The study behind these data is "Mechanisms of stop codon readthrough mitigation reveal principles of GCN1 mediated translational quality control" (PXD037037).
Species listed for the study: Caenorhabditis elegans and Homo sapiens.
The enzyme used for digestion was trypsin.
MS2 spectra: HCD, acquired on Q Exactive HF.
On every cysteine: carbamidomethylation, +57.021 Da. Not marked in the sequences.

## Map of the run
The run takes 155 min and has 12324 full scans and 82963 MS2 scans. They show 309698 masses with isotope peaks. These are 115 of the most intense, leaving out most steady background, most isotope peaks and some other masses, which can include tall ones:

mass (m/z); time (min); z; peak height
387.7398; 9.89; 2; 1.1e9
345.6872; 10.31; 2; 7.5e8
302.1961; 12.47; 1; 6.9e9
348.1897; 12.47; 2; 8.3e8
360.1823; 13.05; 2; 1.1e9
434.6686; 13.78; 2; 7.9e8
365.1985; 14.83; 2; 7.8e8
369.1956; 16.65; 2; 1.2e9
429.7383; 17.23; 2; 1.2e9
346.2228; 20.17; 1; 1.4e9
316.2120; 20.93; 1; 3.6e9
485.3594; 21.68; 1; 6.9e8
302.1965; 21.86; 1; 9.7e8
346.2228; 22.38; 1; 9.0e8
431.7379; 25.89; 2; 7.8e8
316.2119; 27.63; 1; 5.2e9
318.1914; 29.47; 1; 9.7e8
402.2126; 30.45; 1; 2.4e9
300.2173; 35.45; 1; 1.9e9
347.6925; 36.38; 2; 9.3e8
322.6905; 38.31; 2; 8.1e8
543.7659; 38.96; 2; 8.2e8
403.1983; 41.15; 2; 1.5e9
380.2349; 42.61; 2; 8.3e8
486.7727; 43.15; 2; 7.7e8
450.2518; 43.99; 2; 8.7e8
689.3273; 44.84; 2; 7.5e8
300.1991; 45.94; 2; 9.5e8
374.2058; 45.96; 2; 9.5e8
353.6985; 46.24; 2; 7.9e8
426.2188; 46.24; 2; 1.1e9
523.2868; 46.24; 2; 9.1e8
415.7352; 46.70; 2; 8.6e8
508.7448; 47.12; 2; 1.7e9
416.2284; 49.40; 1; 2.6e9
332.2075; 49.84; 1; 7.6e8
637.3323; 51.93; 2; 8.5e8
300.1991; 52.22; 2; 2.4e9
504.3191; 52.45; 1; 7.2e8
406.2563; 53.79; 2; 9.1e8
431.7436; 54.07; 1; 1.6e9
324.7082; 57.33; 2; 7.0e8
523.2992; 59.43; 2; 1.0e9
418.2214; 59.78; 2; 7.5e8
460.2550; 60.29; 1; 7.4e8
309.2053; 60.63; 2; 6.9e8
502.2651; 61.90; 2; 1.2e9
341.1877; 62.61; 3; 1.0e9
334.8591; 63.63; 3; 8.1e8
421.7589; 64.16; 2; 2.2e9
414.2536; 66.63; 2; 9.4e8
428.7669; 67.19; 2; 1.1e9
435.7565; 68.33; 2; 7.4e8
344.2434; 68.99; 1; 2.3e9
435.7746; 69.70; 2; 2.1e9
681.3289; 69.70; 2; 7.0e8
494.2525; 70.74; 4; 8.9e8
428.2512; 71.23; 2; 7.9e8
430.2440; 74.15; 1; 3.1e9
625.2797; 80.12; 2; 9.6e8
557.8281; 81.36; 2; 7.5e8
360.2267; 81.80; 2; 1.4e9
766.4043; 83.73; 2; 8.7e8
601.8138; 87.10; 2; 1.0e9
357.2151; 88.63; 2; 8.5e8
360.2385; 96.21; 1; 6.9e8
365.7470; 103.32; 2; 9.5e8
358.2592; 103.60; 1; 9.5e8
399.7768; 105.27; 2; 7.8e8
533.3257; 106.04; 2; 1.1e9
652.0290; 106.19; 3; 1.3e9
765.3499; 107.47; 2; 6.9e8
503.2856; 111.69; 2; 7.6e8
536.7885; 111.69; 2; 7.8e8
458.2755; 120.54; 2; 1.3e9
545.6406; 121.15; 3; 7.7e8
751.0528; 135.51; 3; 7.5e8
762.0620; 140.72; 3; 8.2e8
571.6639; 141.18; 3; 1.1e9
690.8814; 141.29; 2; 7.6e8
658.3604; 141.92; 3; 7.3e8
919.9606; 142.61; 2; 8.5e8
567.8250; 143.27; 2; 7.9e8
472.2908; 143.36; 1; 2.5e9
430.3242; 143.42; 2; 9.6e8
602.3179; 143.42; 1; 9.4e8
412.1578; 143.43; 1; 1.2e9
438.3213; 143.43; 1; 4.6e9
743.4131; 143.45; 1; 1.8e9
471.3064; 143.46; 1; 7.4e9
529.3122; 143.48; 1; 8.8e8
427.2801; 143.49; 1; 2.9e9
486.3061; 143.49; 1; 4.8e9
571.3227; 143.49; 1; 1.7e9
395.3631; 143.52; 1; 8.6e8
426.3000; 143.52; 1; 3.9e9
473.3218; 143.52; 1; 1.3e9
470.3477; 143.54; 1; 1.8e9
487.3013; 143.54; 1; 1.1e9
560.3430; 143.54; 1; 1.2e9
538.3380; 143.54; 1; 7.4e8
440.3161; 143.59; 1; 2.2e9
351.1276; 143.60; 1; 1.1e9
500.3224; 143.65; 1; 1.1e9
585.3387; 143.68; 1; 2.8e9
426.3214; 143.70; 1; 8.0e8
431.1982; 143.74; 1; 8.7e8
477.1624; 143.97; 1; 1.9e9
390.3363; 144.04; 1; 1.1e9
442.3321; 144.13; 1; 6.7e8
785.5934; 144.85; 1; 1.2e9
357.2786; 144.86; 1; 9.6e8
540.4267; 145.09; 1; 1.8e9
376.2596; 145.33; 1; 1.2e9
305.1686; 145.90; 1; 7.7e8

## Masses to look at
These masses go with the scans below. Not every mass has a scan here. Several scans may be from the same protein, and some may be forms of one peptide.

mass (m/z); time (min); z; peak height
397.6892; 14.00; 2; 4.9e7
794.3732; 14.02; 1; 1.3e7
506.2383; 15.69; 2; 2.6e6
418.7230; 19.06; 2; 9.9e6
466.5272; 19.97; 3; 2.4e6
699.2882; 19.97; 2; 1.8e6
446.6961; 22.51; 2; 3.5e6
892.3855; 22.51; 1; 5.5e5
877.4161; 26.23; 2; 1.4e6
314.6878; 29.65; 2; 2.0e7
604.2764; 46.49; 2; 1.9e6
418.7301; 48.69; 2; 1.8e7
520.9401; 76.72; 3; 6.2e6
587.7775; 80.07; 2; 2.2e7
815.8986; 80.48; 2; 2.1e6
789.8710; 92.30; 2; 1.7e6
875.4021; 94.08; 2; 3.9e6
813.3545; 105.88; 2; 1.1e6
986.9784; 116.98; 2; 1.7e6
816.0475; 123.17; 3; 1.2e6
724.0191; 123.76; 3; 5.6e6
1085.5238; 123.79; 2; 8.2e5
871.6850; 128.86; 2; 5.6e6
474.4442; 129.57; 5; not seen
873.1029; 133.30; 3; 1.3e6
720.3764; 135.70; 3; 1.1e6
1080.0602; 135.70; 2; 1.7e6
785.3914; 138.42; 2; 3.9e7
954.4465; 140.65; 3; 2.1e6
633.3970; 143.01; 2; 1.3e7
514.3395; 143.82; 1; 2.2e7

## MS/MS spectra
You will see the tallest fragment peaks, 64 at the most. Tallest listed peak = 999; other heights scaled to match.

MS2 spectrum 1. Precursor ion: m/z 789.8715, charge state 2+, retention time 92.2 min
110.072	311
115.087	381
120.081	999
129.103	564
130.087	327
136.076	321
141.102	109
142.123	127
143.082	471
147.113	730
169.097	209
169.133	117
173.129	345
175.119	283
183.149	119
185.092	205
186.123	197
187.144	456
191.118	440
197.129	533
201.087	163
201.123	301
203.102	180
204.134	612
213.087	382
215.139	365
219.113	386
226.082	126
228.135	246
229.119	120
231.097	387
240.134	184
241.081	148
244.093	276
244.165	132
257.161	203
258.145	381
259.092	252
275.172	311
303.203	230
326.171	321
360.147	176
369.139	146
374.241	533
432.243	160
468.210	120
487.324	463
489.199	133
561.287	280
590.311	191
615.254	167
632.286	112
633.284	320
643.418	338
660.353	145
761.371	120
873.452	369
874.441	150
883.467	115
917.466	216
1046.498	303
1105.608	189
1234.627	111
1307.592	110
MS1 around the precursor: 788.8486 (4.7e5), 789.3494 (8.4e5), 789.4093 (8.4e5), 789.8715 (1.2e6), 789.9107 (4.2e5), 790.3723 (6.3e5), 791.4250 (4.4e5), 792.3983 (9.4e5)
Leading candidate: AAENFEEQVEEVGK
Confidence: 0.99
Source protein: Major facilitator superfamily (MFS) profile domain-containing protein (mct-2, Q9UAT3)
Fragment matches: 115.087: a2+ | 120.081: F immonium | 129.103: y1-H2O+ | 130.087: y1-NH3+ | 143.082: b2+ | 147.113: y1+ | 186.123: y2-H2O+ | 204.134: y2+ | 303.203: y3+ | 369.139: b4-NH3+ | 432.243: y4+ | 561.287: y5+ | 660.353: y6+ | 917.466: y8+ | 1046.498: y9+ | 1307.592: y11+

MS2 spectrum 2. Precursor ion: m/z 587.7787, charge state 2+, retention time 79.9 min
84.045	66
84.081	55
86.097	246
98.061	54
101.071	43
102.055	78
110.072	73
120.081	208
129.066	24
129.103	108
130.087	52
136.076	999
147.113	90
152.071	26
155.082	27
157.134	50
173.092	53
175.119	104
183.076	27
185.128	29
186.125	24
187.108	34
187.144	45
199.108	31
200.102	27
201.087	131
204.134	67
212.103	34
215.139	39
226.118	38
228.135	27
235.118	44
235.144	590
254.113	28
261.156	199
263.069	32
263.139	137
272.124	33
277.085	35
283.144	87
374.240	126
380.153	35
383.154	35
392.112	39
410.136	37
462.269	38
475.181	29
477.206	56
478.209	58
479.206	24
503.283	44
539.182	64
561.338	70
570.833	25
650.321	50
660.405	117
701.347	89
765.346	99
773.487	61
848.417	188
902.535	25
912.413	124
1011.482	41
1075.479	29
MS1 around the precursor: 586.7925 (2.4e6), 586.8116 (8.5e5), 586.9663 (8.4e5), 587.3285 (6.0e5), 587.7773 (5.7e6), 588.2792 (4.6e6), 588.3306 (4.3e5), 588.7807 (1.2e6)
Leading candidate: VYFDM(+15.99)EIGGK
Confidence: 0.99
Source protein: Peptidyl-prolyl cis-trans isomerase 5 (cyn-5, P52013)
Fragment matches: 84.045: E-H2O immonium | 84.081: K-NH3 immonium | 86.097: L/I immonium | 102.055: E immonium | 120.081: F immonium | 129.103: y1-H2O+ | 130.087: y1-NH3+ | 136.076: Y immonium | 147.113: y1+ | 186.125: y2-H2O+ | 187.108: y2-NH3+ | 204.134: y2+ | 228.135: int. IGG | 235.144: a2+ | 261.156: y3+ | 263.069: int. DM(+15.99) | 263.139: b2+ | 277.085: int. M(+15.99)E | 374.240: y4+ | 392.112: int. DM(+15.99)E | 410.136: int. FDM(+15.99) | 503.283: y5+ | 539.182: int. FDM(+15.99)E | 650.321: y6+ | 701.347: y7-CH4SO+ | 765.346: y7+ | 848.417: y8-CH4SO+ | 912.413: y8+ | 1011.482: y9-CH4SO+ | 1075.479: y9+

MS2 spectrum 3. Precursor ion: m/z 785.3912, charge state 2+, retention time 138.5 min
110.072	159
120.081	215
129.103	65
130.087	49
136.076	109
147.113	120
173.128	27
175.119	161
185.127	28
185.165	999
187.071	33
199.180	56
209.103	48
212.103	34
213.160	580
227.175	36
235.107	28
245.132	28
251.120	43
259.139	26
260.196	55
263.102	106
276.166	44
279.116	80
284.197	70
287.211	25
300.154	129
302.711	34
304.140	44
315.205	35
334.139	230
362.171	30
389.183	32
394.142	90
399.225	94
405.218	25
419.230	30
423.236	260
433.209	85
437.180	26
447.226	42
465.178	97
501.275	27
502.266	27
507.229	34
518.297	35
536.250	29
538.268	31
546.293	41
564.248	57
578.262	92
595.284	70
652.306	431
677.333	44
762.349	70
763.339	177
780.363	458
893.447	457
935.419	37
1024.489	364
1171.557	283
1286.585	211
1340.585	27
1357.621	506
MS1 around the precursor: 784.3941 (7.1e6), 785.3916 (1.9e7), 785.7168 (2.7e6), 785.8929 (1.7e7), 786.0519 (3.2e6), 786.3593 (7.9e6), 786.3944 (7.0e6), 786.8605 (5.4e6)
Leading candidate: VIADFMIQGGDFTR
Confidence: 0.99
Source protein: Peptidyl-prolyl cis-trans isomerase 5 (cyn-5, P52013)
Fragment matches: 120.081: F immonium | 175.119: y1+ | 185.127: int. IA | 185.165: a2+ | 187.071: int. AD | 213.160: b2+ | 235.107: int. DF-CO | 245.132: int. MI | 251.120: int. FM-CO | 259.139: y2-NH3+ | 263.102: int. DF | 276.166: y2+ | 279.116: int. FM | 284.197: b3+ | 300.154: int. IAD | 334.139: int. ADF | 394.142: int. DFM | 399.225: b4+ | 423.236: y3+ | 447.226: y8++ | 465.178: int. ADFM | 507.229: int. DFMI | 518.297: a5+ | 538.268: y4+ | 546.293: b5+ | 578.262: y5-NH3+ | 595.284: y5+ | 652.306: y6+ | 677.333: b6+ | 762.349: y7-H2O+ | 763.339: y7-NH3+ | 780.363: y7+ | 893.447: y8+ | 1024.489: y9+ | 1171.557: y10+ | 1286.585: y11+ | 1340.585: y12-NH3+ | 1357.621: y12+

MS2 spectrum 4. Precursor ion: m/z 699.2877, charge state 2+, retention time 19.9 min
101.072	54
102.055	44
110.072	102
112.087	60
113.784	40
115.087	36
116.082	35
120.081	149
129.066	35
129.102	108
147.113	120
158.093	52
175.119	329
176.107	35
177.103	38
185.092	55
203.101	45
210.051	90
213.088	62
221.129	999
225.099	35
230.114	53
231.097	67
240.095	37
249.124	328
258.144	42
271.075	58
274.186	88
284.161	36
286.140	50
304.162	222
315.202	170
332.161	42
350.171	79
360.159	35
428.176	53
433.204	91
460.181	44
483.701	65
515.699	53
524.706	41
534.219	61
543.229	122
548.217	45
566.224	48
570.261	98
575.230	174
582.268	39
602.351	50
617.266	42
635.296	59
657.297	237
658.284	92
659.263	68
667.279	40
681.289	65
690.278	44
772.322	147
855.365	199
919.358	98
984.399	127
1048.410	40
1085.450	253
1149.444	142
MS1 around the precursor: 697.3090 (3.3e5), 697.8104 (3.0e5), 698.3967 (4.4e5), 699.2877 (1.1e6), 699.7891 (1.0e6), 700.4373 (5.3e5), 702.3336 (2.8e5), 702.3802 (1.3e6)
Leading candidate: TFTEM(+15.99)DSHEER
Confidence: 0.99
Source protein: Probable coatomer subunit delta (copd-1, Q09236)
Fragment matches: 102.055: E immonium | 110.072: H immonium | 112.087: R-NH3 immonium | 120.081: F immonium | 158.093: y1-NH3+ | 175.119: y1+ | 203.101: int. TE-CO | 213.088: int. TE-H2O | 221.129: a2+ | 225.099: int. SH | 231.097: int. TE | 249.124: b2+ | 304.162: y2+ | 332.161: b3-H2O+ | 350.171: b3+ | 433.204: y3+ | 460.181: y7++ | 515.699: y8-H2O++ | 524.706: y8++ | 543.229: y9-CH4SO++ | 566.224: y9-H2O++ | 570.261: y4+ | 575.230: y9++ | 657.297: y5+ | 690.278: precursor-H2O++ | 772.322: y6+ | 855.365: y7-CH4SO+ | 919.358: y7+ | 984.399: y8-CH4SO+ | 1048.410: y8+ | 1085.450: y9-CH4SO+ | 1149.444: y9+

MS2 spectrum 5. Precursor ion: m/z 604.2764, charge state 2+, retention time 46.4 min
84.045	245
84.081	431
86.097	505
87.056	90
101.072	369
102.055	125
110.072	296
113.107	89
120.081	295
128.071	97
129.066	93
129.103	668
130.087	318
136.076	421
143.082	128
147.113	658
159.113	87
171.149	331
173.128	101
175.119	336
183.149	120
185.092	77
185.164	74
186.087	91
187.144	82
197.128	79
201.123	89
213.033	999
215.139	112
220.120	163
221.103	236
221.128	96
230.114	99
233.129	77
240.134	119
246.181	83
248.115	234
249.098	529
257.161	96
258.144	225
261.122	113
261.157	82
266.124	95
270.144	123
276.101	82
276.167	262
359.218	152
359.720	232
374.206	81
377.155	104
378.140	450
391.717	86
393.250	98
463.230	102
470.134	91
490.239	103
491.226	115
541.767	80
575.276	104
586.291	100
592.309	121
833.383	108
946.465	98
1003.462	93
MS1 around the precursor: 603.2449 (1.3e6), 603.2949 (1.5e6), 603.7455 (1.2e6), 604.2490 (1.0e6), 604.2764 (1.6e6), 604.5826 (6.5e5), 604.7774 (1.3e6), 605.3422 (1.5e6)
Leading candidate: no confident match

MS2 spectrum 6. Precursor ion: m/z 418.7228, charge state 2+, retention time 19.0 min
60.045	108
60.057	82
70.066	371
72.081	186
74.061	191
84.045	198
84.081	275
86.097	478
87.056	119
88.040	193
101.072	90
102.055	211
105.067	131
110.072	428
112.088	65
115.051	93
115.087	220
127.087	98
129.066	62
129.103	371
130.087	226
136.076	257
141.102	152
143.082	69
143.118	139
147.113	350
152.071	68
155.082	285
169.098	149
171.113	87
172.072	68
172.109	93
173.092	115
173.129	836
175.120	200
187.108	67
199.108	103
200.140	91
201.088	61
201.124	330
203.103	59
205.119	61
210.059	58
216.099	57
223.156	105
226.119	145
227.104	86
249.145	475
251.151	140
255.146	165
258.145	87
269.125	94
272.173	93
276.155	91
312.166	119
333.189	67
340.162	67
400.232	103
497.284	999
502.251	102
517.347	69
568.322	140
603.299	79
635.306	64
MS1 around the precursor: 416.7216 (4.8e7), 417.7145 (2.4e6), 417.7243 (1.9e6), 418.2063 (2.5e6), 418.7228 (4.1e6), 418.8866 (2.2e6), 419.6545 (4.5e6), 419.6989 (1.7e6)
Leading candidate: GGGPAPGAPR
Confidence: 0.99
Source protein: Thioredoxin domain-containing protein (CELE_Y55F3AR.2, Q9N357)
Fragment matches: 70.066: P immonium | 87.056: a2+ | 112.088: R-NH3 immonium | 115.051: b2+ | 172.072: b3+ | 175.120: y1+ | 226.119: int. GPA | 249.145: y5++ | 255.146: y2-NH3+ | 269.125: b4+ | 272.173: y2+ | 312.166: a5+ | 333.189: y7++ | 340.162: b5+ | 400.232: y4+ | 497.284: y5+ | 568.322: y6+

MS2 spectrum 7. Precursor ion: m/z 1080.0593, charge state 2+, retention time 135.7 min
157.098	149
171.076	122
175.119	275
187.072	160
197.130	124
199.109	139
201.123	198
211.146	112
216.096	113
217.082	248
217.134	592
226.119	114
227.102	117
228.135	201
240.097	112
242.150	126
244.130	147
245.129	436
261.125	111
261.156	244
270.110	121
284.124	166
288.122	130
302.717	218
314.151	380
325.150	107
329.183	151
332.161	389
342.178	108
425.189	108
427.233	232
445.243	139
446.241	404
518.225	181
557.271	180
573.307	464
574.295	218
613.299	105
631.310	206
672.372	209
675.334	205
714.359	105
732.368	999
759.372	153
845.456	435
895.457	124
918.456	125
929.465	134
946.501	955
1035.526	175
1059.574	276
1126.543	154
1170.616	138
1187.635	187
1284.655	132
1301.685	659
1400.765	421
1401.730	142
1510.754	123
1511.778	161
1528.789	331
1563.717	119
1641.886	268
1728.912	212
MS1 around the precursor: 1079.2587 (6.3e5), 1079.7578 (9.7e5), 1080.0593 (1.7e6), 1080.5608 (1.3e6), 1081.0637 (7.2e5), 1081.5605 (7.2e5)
Leading candidate: GEPFSLQVNQITLGTQGQNK
Confidence: 0.99
Source protein: Cadherin-related hmr-1 (hmr-1, Q967F4)
Fragment matches: 187.072: b2+ | 199.109: int. EP-CO | 201.123: int. SL | 217.134: int. PF-CO | 227.102: int. EP | 228.135: int. QV | 242.150: int. LQ | 244.130: y2-NH3+ | 245.129: int. PF | 261.156: y2+ | 284.124: b3+ | 314.151: int. PFS-H2O | 329.183: int. SLQ | 332.161: int. PFS | 342.178: int. QVN | 445.243: int. PFSL | 446.241: y4+ | 518.225: b5+ | 557.271: y5-NH3+ | 573.307: int. PFSLQ | 574.295: y5+ | 613.299: b6-H2O+ | 631.310: b6+ | 672.372: int. PFSLQV | 675.334: y6+ | 714.359: y7-H2O+ | 732.368: y7+ | 759.372: b7+ | 845.456: y8+ | 929.465: y9-NH3+ | 946.501: y9+ | 1059.574: y10+ | 1170.616: y11-NH3+ | 1187.635: y11+ | 1284.655: y12-NH3+ | 1301.685: y12+ | 1400.765: y13+ | 1511.778: y14-NH3+ | 1528.789: y14+ | 1641.886: y15+ | 1728.912: y16+

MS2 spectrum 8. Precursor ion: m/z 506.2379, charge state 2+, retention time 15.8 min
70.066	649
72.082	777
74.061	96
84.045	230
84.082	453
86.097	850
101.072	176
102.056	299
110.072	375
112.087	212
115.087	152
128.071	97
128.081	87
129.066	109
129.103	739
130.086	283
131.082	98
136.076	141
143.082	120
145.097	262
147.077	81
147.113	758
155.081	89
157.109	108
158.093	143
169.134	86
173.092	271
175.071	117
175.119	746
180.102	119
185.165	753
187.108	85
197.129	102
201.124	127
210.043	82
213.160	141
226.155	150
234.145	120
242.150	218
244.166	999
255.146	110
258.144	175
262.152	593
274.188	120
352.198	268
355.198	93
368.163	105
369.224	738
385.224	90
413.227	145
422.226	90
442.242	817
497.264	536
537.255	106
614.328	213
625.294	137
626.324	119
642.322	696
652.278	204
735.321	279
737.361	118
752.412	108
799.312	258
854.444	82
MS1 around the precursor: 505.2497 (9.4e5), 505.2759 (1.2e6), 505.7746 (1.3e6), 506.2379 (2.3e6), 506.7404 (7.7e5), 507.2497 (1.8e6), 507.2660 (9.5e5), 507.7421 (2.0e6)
Leading candidate: VLM(+15.99)DDSTSK
Confidence: 0.99
Source protein: Large ribosomal subunit protein bL35m (mrpl-35, Q21454)
Fragment matches: 72.082: V immonium | 74.061: T immonium | 84.082: K-NH3 immonium | 86.097: L/I immonium | 129.103: y1-H2O+ | 130.086: y1-NH3+ | 147.113: y1+ | 185.165: a2+ | 213.160: b2+ | 234.145: y2+ | 422.226: y4+ | 537.255: y5+ | 652.278: y6+ | 735.321: y7-CH4SO+ | 799.312: y7+

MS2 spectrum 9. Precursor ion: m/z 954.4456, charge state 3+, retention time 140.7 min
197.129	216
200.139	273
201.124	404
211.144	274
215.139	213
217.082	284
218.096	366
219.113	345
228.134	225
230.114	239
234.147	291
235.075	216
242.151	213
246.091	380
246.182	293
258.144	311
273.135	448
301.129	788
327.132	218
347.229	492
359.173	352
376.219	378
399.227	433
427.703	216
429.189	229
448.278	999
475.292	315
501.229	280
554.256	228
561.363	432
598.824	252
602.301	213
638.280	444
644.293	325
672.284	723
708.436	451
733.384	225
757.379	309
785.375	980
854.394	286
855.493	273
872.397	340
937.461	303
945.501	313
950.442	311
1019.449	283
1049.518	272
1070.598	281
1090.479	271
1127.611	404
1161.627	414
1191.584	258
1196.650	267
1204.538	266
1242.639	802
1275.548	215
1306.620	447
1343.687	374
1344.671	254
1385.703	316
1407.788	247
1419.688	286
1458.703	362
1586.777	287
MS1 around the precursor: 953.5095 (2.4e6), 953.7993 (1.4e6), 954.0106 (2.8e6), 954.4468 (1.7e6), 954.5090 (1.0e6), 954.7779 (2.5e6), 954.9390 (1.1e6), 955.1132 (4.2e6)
Leading candidate: HYGAGWLSM(+15.99)ANAGADTN(+0.98)GSQFFITTVK
Confidence: 0.99
Source protein: Peptidyl-prolyl cis-trans isomerase 5 (cyn-5, P52013)
Fragment matches: 197.129: int. IT-H2O | 201.124: int. LS | 215.139: int. IT | 217.082: int. DT | 235.075: int. SM(+15.99) | 246.182: y2+ | 273.135: a2+ | 301.129: b2+ | 347.229: y3+ | 427.703: b8-H2O++ | 429.189: b4+ | 448.278: y4+ | 561.363: y5+ | 638.280: b12++ | 644.293: a6+ | 672.284: b6+ | 708.436: y6+ | 757.379: a7+ | 785.375: b7+ | 854.394: b8-H2O+ | 855.493: y7+ | 872.397: b8+ | 1019.449: b9+ | 1070.598: y9+ | 1090.479: b10+ | 1127.611: y10+ | 1204.538: b11+ | 1242.639: y11+ | 1275.548: b12+ | 1343.687: y12+ | 1458.703: y13+ | 1586.777: y15+

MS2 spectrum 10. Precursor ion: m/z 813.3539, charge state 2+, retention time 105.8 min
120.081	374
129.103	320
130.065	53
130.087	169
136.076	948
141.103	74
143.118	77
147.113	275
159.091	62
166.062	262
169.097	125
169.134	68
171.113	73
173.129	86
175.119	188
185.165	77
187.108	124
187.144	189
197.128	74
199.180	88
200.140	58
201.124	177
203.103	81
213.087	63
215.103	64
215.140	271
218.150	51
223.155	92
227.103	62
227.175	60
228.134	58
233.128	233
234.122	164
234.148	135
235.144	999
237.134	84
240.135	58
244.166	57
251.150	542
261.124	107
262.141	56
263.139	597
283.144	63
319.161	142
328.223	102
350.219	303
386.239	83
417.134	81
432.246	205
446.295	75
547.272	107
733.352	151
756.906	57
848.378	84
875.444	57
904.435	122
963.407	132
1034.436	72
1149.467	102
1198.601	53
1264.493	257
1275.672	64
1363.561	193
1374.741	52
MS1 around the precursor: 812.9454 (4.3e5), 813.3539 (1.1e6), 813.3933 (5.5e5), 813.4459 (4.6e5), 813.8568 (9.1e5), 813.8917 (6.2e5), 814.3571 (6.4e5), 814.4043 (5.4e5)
Leading candidate: VYVDDADDWDLGDK
Confidence: 0.99
Source protein: Cadherin-related hmr-1 (hmr-1, Q967F4)
Fragment matches: 129.103: y1-H2O+ | 130.087: y1-NH3+ | 136.076: Y immonium | 143.118: int. LG-CO | 147.113: y1+ | 159.091: W immonium | 171.113: int. LG | 187.108: int. VD-CO | 215.103: int. VD | 235.144: a2+ | 262.141: y2+ | 263.139: b2+ | 319.161: y3+ | 432.246: y4+ | 547.272: y5+ | 733.352: y6+ | 848.378: y7+ | 963.407: y8+ | 1034.436: y9+ | 1149.467: y10+ | 1264.493: y11+ | 1363.561: y12+

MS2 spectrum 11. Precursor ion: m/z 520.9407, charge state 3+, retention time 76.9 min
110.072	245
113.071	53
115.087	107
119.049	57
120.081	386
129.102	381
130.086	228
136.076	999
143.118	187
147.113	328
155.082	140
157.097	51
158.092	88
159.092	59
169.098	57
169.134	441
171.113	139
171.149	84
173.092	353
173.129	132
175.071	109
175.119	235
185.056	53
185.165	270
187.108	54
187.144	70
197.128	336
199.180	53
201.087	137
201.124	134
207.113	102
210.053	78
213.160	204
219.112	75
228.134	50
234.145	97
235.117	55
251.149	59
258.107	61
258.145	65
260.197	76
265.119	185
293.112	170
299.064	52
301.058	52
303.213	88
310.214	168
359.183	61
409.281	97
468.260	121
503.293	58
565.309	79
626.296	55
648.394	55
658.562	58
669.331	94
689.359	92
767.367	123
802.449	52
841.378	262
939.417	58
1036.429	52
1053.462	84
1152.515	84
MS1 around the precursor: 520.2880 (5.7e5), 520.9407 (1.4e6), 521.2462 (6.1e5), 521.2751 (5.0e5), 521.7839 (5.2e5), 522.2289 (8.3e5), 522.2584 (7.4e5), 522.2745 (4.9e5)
Leading candidate: PVIVVNGDSDFDRK
Confidence: 0.99
Source protein: Thioredoxin domain-containing protein (CELE_Y55F3AR.2, Q9N357)
Fragment matches: 120.081: F immonium | 129.102: y1-H2O+ | 130.086: y1-NH3+ | 147.113: y1+ | 169.134: a2+ | 197.128: b2+ | 303.213: y2+ | 310.214: b3+ | 409.281: b4+ | 565.309: y4+ | 626.296: y11++ | 767.367: y6+ | 939.417: y8+ | 1036.429: y9-NH3+ | 1053.462: y9+

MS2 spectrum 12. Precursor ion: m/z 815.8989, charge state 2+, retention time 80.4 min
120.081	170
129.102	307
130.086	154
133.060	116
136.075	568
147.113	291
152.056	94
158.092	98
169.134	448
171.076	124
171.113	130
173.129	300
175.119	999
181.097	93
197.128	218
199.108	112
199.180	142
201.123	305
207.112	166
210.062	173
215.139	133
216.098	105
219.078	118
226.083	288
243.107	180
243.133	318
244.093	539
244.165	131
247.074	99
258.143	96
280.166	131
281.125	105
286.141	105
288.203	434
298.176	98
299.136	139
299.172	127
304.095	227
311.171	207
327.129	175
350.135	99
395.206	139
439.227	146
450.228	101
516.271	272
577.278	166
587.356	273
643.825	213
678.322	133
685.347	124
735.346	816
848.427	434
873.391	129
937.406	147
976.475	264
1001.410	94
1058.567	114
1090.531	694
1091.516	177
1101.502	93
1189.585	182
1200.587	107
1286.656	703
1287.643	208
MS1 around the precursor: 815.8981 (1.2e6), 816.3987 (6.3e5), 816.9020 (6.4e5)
Leading candidate: ENTPVNQLGTCEIR
Confidence: 0.99
Source protein: Cadherin-related hmr-1 (hmr-1, Q967F4)
Fragment matches: 158.092: y1-NH3+ | 169.134: int. PV-CO | 171.113: int. LG | 175.119: y1+ | 181.097: int. TP-H2O | 197.128: int. PV | 199.108: int. TP | 215.139: int. EI-CO | 216.098: a2+ | 226.083: b2-H2O+ | 243.107: int. NQ | 243.133: int. EI | 244.093: b2+ | 280.166: int. TPV-H2O | 288.203: y2+ | 298.176: int. TPV | 299.172: int. QLG | 311.171: int. PVN | 327.129: b3-H2O+ | 439.227: int. PVNQ | 577.278: y4+ | 643.825: y11++ | 678.322: y5+ | 685.347: y12-H2O++ | 735.346: y6+ | 848.427: y7+ | 976.475: y8+ | 1090.531: y9+ | 1189.585: y10+ | 1286.656: y11+

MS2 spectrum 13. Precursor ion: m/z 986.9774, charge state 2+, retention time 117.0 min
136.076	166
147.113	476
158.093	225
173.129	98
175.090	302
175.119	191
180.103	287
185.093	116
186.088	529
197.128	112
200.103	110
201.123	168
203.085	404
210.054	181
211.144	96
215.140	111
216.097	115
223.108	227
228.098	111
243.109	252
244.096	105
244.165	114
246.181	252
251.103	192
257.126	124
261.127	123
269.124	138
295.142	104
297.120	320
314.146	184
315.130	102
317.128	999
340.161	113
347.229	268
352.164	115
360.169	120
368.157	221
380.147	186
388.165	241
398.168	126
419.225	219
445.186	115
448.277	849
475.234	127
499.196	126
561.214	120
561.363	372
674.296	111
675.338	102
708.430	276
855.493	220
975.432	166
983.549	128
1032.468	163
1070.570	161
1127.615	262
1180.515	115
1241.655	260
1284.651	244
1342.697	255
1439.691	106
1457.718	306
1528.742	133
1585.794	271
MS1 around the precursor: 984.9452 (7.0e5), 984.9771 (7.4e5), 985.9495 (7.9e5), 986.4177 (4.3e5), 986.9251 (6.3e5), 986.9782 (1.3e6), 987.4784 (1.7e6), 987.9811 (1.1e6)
Compared with scan 9, the neutral mass is about 888.37 Da lighter. Recurring here: scan 9's y2+, y3+, y4+, y5+, y6+, y7+ and y10+.
Leading candidate: MANAGADTNGSQFFITTVK
Confidence: 0.99
Source protein: Peptidyl-prolyl cis-trans isomerase 5 (cyn-5, P52013)
Fragment matches: 147.113: y1+ | 158.093: int. AN-CO | 173.129: int. TV-CO | 175.090: a2+ | 186.088: int. AN | 197.128: int. IT-H2O | 200.103: int. AGA | 201.123: int. TV | 203.085: b2+ | 215.140: int. IT | 216.097: int. TN | 243.109: int. NAG | 246.181: y2+ | 257.126: int. ANA | 295.142: int. FF | 314.146: int. ANAG | 315.130: int. AGAD | 317.128: b3+ | 347.229: y3+ | 360.169: a4+ | 388.165: b4+ | 445.186: b5+ | 448.277: y4+ | 499.196: b6-NH3+ | 561.363: y5+ | 708.430: y6+ | 855.493: y7+ | 983.549: y8+ | 1127.615: y10+ | 1241.655: y11+ | 1342.697: y12+ | 1457.718: y13+ | 1585.794: y15+

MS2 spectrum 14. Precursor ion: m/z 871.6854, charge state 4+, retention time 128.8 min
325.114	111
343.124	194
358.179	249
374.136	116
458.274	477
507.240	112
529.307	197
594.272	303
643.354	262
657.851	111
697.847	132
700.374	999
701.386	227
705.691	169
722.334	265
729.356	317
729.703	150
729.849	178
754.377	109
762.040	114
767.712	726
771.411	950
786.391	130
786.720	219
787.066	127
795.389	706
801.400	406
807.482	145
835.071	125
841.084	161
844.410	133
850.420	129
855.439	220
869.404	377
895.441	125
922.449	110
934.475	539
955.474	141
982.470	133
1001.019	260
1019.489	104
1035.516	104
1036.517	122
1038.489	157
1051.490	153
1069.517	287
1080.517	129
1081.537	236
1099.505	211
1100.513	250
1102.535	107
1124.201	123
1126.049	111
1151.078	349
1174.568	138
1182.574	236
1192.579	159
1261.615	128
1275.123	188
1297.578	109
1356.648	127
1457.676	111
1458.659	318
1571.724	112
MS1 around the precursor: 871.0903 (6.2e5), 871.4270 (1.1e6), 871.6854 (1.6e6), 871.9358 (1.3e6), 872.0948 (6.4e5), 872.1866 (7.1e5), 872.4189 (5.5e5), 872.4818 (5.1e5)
Leading candidate: LLEDVRNDLEELNRPGHNADTFYAGNAPVSR selected as M+1
Confidence: 0.90
Source protein: Major facilitator superfamily (MFS) profile domain-containing protein (mct-2, Q9UAT3)
Fragment matches: 458.274: y4+ | 529.307: y5+ | 643.354: y6+ | 700.374: y7+ | 705.691: b18+++ | 729.356: b19+++ | 754.377: y8-NH3+ | 767.712: b20+++ | 771.411: y8+ | 801.400: b21+++ | 850.420: b22+++ | 855.439: b14++ | 895.441: b15-NH3++ | 934.475: y9+ | 955.474: b8+ | 1001.019: b17++ | 1081.537: y10+ | 1151.078: b20++ | 1182.574: y11+ | 1192.579: b21-H2O++ | 1275.123: b22++ | 1356.648: b23++

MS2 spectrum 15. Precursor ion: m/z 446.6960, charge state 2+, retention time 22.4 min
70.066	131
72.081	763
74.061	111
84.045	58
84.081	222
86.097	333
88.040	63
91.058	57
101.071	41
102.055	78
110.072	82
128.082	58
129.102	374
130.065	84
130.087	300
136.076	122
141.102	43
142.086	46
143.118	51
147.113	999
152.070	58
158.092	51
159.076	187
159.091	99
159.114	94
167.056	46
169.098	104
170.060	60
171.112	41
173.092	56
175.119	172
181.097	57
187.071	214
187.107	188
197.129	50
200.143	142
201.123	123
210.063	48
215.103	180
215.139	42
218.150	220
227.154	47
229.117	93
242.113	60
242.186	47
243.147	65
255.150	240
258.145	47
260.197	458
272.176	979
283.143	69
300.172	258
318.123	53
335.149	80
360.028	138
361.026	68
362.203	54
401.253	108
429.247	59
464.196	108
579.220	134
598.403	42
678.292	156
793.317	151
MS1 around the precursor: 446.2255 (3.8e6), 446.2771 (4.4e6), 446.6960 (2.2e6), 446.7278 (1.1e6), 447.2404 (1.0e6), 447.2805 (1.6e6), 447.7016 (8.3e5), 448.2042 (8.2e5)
Leading candidate: VDVDECR
Confidence: 0.99
Source protein: Thioredoxin domain-containing protein (CELE_Y55F3AR.2, Q9N357)
Fragment matches: 72.081: V immonium | 84.045: E-H2O immonium | 88.040: D immonium | 102.055: E immonium | 158.092: y1-NH3+ | 175.119: y1+ | 187.107: a2+ | 215.103: b2+ | 318.123: y2-NH3+ | 335.149: y2+ | 464.196: y3+ | 579.220: y4+ | 678.292: y5+ | 793.317: y6+

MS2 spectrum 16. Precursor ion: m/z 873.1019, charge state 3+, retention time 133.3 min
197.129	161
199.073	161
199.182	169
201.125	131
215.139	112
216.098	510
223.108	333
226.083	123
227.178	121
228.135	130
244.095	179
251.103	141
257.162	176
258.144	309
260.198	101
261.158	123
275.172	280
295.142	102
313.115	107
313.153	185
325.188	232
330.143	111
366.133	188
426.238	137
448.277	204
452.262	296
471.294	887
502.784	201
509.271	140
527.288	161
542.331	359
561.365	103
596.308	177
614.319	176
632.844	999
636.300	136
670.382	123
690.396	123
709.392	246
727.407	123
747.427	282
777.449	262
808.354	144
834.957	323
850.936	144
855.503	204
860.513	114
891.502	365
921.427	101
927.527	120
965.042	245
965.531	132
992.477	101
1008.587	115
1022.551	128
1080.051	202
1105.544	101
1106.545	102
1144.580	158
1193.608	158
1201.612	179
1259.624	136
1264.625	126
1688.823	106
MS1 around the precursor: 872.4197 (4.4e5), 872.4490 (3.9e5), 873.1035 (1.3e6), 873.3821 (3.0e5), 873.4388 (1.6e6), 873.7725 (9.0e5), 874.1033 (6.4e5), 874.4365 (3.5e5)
Leading candidate: TNNEDDFLDTLRQQGQSIAPVQK
Confidence: 0.99
Source protein: Probable coatomer subunit delta (copd-1, Q09236)
Fragment matches: 199.073: b2-NH3+ | 216.098: b2+ | 257.162: y2-H2O+ | 258.144: y2-NH3+ | 275.172: y2+ | 313.115: b3-NH3+ | 325.188: int. PVQ | 330.143: b3+ | 471.294: y4+ | 542.331: y5+ | 670.382: y12++ | 777.449: y14++ | 834.957: y15++ | 891.502: y16++ | 927.527: y9+ | 965.042: y17++ | 1022.551: y18++ | 1080.051: y19++ | 1144.580: y20++ | 1201.612: y21++

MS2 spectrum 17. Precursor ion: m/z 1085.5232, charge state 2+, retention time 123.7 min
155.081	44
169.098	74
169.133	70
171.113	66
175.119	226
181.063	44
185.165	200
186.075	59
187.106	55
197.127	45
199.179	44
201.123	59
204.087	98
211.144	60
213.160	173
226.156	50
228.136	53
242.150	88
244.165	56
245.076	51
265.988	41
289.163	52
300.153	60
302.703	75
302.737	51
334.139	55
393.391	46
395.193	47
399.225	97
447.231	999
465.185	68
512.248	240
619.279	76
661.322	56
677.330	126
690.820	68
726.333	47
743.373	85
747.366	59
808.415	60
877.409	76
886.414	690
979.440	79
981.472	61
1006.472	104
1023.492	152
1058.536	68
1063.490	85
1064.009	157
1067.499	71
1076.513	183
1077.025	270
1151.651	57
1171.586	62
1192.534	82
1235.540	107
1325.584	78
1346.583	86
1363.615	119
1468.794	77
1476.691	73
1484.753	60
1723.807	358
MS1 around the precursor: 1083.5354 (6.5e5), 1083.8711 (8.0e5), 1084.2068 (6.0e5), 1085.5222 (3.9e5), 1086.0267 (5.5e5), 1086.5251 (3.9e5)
Against scan 3, the neutral mass is about 600.26 Da heavier. Shared peaks include scan 3's b2+, b4+, b6+ and y1+. Shifted by that mass, divided by the ion's charge: scan 3's y3+ to 1023.492 (y10+ here), y8++ to 747.366 (y15++ here).
Leading candidate: VIADFMIQGGDFTRGDGTGGR
Confidence: 0.90
Source protein: Peptidyl-prolyl cis-trans isomerase 5 (cyn-5, P52013)
Fragment matches: 175.119: y1+ | 185.165: a2+ | 213.160: b2+ | 242.150: int. IQ | 289.163: y3+ | 300.153: int. IAD | 334.139: int. ADF | 399.225: b4+ | 447.231: y5+ | 512.248: y10++ | 619.279: y7+ | 677.330: b6+ | 690.820: y14++ | 747.366: y15++ | 877.409: y17-H2O++ | 886.414: y17++ | 979.440: y19++ | 1006.472: y10-NH3+ | 1023.492: y10+ | 1076.513: precursor-H2O++ | 1077.025: precursor-NH3++ | 1235.540: y13-NH3+ | 1363.615: y14-NH3+ | 1476.691: y15-NH3+ | 1723.807: b16+

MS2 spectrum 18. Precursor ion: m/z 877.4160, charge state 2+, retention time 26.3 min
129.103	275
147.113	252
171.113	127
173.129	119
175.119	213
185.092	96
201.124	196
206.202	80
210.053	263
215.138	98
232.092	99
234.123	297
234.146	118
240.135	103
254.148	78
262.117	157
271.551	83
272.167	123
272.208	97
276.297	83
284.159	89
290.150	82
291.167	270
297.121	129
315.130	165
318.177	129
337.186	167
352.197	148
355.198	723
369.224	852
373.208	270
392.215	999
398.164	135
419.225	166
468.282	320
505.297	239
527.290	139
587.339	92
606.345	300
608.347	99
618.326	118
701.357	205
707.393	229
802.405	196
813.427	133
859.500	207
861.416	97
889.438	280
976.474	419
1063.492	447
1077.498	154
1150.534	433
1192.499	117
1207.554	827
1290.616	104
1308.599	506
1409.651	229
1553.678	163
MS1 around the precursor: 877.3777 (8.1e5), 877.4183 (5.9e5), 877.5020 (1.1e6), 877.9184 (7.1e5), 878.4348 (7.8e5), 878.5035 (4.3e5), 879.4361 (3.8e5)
Leading candidate: LSGSTTGSSSSTSSSAPPR
Confidence: 0.99
Source protein: Thioredoxin domain-containing protein (CELE_Y55F3AR.2, Q9N357)
Fragment matches: 173.129: a2+ | 175.119: y1+ | 201.124: b2+ | 232.092: int. SGS | 240.135: b3-H2O+ | 272.167: y2+ | 352.197: y3-NH3+ | 369.224: y3+ | 527.290: y5+ | 701.357: y7+ | 802.405: y8+ | 889.438: y9+ | 976.474: y10+ | 1063.492: y11+ | 1150.534: y12+ | 1207.554: y13+ | 1308.599: y14+ | 1409.651: y15+

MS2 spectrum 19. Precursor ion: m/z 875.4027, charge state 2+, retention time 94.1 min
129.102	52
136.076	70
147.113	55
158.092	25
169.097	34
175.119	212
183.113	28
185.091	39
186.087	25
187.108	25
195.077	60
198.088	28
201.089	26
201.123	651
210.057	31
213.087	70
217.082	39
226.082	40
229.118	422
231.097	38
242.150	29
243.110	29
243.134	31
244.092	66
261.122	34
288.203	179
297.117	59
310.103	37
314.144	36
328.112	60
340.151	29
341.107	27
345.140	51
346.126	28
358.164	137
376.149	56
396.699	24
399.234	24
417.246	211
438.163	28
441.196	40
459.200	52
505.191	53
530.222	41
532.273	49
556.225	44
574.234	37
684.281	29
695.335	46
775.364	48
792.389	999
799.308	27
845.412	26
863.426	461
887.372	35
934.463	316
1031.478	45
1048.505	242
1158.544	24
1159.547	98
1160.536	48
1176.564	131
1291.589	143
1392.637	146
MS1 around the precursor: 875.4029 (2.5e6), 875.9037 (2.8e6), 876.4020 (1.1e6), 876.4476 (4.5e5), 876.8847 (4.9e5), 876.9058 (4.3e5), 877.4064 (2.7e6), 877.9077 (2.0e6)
Leading candidate: DLETDQNAAPYDELR
Confidence: 0.99
Source protein: Cadherin-related hmr-1 (hmr-1, Q967F4)
Fragment matches: 136.076: Y immonium | 158.092: y1-NH3+ | 169.097: int. AP | 175.119: y1+ | 186.087: int. NA | 201.123: a2+ | 213.087: int. ET-H2O | 217.082: int. TD | 229.118: b2+ | 231.097: int. ET | 243.110: int. QN | 243.134: int. LE | 244.092: int. DQ | 261.122: int. PY | 288.203: y2+ | 314.144: int. QNA | 328.112: int. ETD-H2O | 340.151: b3-H2O+ | 345.140: int. TDQ | 346.126: int. ETD | 358.164: b3+ | 376.149: int. PYD | 399.234: y3-H2O+ | 417.246: y3+ | 441.196: b4-H2O+ | 505.191: int. PYDE | 532.273: y4+ | 556.225: b5-H2O+ | 574.234: b5+ | 684.281: b6-H2O+ | 695.335: y5+ | 775.364: y6-NH3+ | 792.389: y6+ | 799.308: b7-NH3+ | 845.412: y7-H2O+ | 863.426: y7+ | 887.372: b8+ | 934.463: y8+ | 1031.478: y9-NH3+ | 1048.505: y9+ | 1158.544: y10-H2O+ | 1159.547: y10-NH3+ | 1176.564: y10+ | 1291.589: y11+ | 1392.637: y12+

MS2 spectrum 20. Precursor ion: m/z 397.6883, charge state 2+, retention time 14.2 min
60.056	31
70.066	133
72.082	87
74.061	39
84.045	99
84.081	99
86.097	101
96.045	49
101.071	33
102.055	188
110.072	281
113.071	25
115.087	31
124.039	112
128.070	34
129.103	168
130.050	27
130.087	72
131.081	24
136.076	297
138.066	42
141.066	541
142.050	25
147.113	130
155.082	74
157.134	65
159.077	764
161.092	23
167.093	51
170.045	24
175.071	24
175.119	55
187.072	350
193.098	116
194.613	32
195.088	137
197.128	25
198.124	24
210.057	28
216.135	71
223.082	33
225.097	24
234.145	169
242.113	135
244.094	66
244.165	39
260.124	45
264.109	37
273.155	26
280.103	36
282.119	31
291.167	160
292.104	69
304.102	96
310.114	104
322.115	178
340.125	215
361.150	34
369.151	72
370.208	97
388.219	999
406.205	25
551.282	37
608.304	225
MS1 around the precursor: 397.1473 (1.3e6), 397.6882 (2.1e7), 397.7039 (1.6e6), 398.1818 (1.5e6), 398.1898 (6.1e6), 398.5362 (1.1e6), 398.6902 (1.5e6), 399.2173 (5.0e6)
Leading candidate: GEGYPGSK
Confidence: 0.95
Source protein: Peptidyl-prolyl cis-trans isomerase 5 (cyn-5, P52013)
Fragment matches: 70.066: P immonium | 84.045: E-H2O immonium | 84.081: K-NH3 immonium | 102.055: E immonium | 129.103: y1-H2O+ | 130.087: y1-NH3+ | 136.076: Y immonium | 147.113: y1+ | 155.082: int. PG | 159.077: a2+ | 187.072: b2+ | 194.613: y4++ | 216.135: y2-H2O+ | 234.145: y2+ | 242.113: int. PGS | 244.094: b3+ | 273.155: y3-H2O+ | 291.167: y3+ | 370.208: y4-H2O+ | 388.219: y4+ | 551.282: y5+ | 608.304: y6+

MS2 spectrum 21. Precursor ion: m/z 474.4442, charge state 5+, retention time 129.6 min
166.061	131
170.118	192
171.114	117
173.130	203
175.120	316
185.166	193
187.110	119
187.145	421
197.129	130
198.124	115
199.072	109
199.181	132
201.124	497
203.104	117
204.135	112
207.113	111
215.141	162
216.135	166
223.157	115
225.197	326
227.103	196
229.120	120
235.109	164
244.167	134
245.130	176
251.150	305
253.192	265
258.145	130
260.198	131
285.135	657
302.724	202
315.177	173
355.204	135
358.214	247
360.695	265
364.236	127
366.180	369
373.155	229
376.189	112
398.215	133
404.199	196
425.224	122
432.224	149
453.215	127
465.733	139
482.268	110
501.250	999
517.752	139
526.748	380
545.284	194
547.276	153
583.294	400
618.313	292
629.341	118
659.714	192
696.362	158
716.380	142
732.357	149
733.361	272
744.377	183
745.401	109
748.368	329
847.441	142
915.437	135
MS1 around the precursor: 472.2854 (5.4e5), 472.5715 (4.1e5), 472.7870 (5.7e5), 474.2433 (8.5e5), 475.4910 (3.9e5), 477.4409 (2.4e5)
Leading candidate: FHIDSSDLHILPEFSKPPCK selected as M+1
Confidence: 0.99
Source protein: Solute carrier family 12 protein B0303.11 (B0303.11, P34261)
Fragment matches: 285.135: b2+ | 315.177: y5++ | 364.236: int. LHI | 366.180: int. HID | 398.215: b3+ | 404.199: y3+ | 432.224: y7++ | 453.215: int. HIDS | 501.250: y4+ | 526.748: b9++ | 545.284: y9++ | 583.294: b10++ | 629.341: y5+ | 716.380: y6+ | 915.437: b8+

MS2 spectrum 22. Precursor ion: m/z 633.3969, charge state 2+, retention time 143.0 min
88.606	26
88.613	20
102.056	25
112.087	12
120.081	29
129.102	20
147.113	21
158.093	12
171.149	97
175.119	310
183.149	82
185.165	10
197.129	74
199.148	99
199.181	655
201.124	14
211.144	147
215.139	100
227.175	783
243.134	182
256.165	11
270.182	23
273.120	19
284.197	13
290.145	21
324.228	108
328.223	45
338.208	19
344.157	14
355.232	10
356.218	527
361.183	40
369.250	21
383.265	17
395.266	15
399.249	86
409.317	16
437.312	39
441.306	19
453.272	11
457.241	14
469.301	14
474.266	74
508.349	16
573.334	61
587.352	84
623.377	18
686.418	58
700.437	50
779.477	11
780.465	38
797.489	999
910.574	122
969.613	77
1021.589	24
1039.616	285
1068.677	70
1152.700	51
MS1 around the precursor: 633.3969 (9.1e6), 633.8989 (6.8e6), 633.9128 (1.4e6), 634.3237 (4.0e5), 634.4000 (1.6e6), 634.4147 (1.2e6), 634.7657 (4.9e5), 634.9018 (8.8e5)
Leading candidate: ILEIPLILADR
Confidence: 0.99
Source protein: Cadherin-related hmr-1 (hmr-1, Q967F4)
Fragment matches: 102.056: E immonium | 112.087: R-NH3 immonium | 158.093: y1-NH3+ | 175.119: y1+ | 183.149: int. IP-CO | 199.181: a2+ | 211.144: int. IP | 215.139: int. LE-CO | 227.175: b2+ | 243.134: int. LE | 273.120: y2-NH3+ | 290.145: y2+ | 324.228: int. IPL | 328.223: a3+ | 338.208: b3-H2O+ | 344.157: y3-NH3+ | 356.218: b3+ | 361.183: y3+ | 399.249: y7++ | 437.312: int. IPLI | 441.306: a4+ | 453.272: int. LEIP | 457.241: y4-NH3+ | 469.301: b4+ | 474.266: y4+ | 508.349: int. PLILA | 587.352: y5+ | 623.377: int. PLILAD | 700.437: y6+ | 779.477: y7-H2O+ | 780.465: y7-NH3+ | 797.489: y7+ | 910.574: y8+ | 1039.616: y9+ | 1152.700: y10+

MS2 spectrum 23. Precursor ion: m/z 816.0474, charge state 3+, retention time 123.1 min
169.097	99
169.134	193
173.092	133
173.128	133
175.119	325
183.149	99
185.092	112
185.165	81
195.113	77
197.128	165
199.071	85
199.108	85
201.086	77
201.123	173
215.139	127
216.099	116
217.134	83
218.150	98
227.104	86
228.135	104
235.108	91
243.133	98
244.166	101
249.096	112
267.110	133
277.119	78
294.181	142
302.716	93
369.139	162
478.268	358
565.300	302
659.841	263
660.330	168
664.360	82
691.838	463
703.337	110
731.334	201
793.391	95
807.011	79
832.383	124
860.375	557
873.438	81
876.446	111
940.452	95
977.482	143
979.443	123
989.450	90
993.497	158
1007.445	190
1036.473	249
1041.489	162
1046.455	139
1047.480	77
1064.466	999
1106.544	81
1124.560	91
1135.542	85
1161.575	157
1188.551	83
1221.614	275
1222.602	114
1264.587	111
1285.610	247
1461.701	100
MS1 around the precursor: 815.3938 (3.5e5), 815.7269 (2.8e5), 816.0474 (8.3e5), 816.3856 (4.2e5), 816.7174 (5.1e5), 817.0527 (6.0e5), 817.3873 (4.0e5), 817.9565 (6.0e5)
Leading candidate: ATDRDTAEFGPPFTM(+15.99)EVSPSFK
Confidence: 0.99
Source protein: Cadherin-related hmr-1 (hmr-1, Q967F4)
Fragment matches: 173.092: b2+ | 185.092: int. SP | 195.113: int. PP | 201.086: int. AE | 235.108: int. SF | 277.119: int. EF | 294.181: y2+ | 478.268: y4+ | 565.300: y5+ | 659.841: y12-CH4SO++ | 664.360: y6+ | 691.838: y12++ | 703.337: a7+ | 731.334: b7+ | 832.383: a8+ | 860.375: b8+ | 876.446: y8-CH4SO+ | 940.452: y8+ | 979.443: a9+ | 1007.445: b9+ | 1036.473: a10+ | 1041.489: y9+ | 1046.455: b10-H2O+ | 1064.466: b10+ | 1124.560: y10-CH4SO+ | 1188.551: y10+ | 1221.614: y11-CH4SO+ | 1285.610: y11+

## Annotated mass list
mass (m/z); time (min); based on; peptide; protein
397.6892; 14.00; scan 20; GEGYPGSK; cyn-5
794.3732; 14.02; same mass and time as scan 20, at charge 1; GEGYPGSK; cyn-5
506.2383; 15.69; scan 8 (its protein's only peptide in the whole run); VLM(+15.99)DDSTSK; mrpl-35 (rests on one peptide)
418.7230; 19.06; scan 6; GGGPAPGAPR; Thioredoxin domain-containing protein (Q9N357)
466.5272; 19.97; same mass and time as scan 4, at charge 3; TFTEM(+15.99)DSHEER; copd-1
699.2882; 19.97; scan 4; TFTEM(+15.99)DSHEER; copd-1
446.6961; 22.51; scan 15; VDVDECR; Thioredoxin domain-containing protein (Q9N357)
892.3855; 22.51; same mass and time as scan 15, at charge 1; VDVDECR; Thioredoxin domain-containing protein (Q9N357)
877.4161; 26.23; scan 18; LSGSTTGSSSSTSSSAPPR; Thioredoxin domain-containing protein (Q9N357)
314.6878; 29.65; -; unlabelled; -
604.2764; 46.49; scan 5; unlabelled; -
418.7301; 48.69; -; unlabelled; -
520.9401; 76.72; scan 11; PVIVVNGDSDFDRK; Thioredoxin domain-containing protein (Q9N357)
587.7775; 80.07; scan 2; VYFDM(+15.99)EIGGK; cyn-5
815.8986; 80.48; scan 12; ENTPVNQLGTCEIR; hmr-1
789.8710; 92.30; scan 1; AAENFEEQVEEVGK; mct-2
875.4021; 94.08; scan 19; DLETDQNAAPYDELR; hmr-1
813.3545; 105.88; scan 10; VYVDDADDWDLGDK; hmr-1
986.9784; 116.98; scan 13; MANAGADTNGSQFFITTVK; cyn-5
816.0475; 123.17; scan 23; ATDRDTAEFGPPFTM(+15.99)EVSPSFK; hmr-1
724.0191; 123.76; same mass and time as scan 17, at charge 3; VIADFMIQGGDFTRGDGTGGR; cyn-5
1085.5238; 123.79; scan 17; VIADFMIQGGDFTRGDGTGGR; cyn-5
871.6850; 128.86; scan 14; LLEDVRNDLEELNRPGHNADTFYAGNAPVSR selected as M+1; mct-2
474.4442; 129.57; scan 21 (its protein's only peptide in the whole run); FHIDSSDLHILPEFSKPPCK selected as M+1; B0303.11 (rests on one peptide)
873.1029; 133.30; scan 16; TNNEDDFLDTLRQQGQSIAPVQK; copd-1
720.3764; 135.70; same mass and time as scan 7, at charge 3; GEPFSLQVNQITLGTQGQNK; hmr-1
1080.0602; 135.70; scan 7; GEPFSLQVNQITLGTQGQNK; hmr-1
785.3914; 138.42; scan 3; VIADFMIQGGDFTR; cyn-5
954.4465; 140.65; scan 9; HYGAGWLSM(+15.99)ANAGADTN(+0.98)GSQFFITTVK; cyn-5
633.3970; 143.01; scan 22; ILEIPLILADR; hmr-1
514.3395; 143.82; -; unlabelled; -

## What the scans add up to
- Scans 1 and 14: 2 peptides of Major facilitator superfamily (MFS) profile domain-containing protein (mct-2, Q9UAT3). These scans cover residues 23-36 and 254-284 of its 544 residues.
- Scans 2, 3, 9, 13, 17 and 20: 6 peptides of Peptidyl-prolyl cis-trans isomerase 5 (cyn-5, P52013). These scans cover residues 31-40, 70-77, 81-101 and 117-143 of its 204 residues.
- Scans 4 and 16: 2 peptides of Probable coatomer subunit delta (copd-1, Q09236). These scans cover residues 138-148 and 232-254 of its 515 residues.
- Scans 6, 11, 15 and 18: 4 peptides of Thioredoxin domain-containing protein (CELE_Y55F3AR.2, Q9N357). These scans cover residues 2-15, 58-64, 119-137 and 214-223 of its 254 residues.
- Scans 7, 10, 12, 19, 22 and 23: 6 peptides of Cadherin-related hmr-1 (hmr-1, Q967F4). These scans cover residues 1883-1918, 1956-1966, 2011-2024, 2654-2673 and 2885-2899 of its 2920 residues.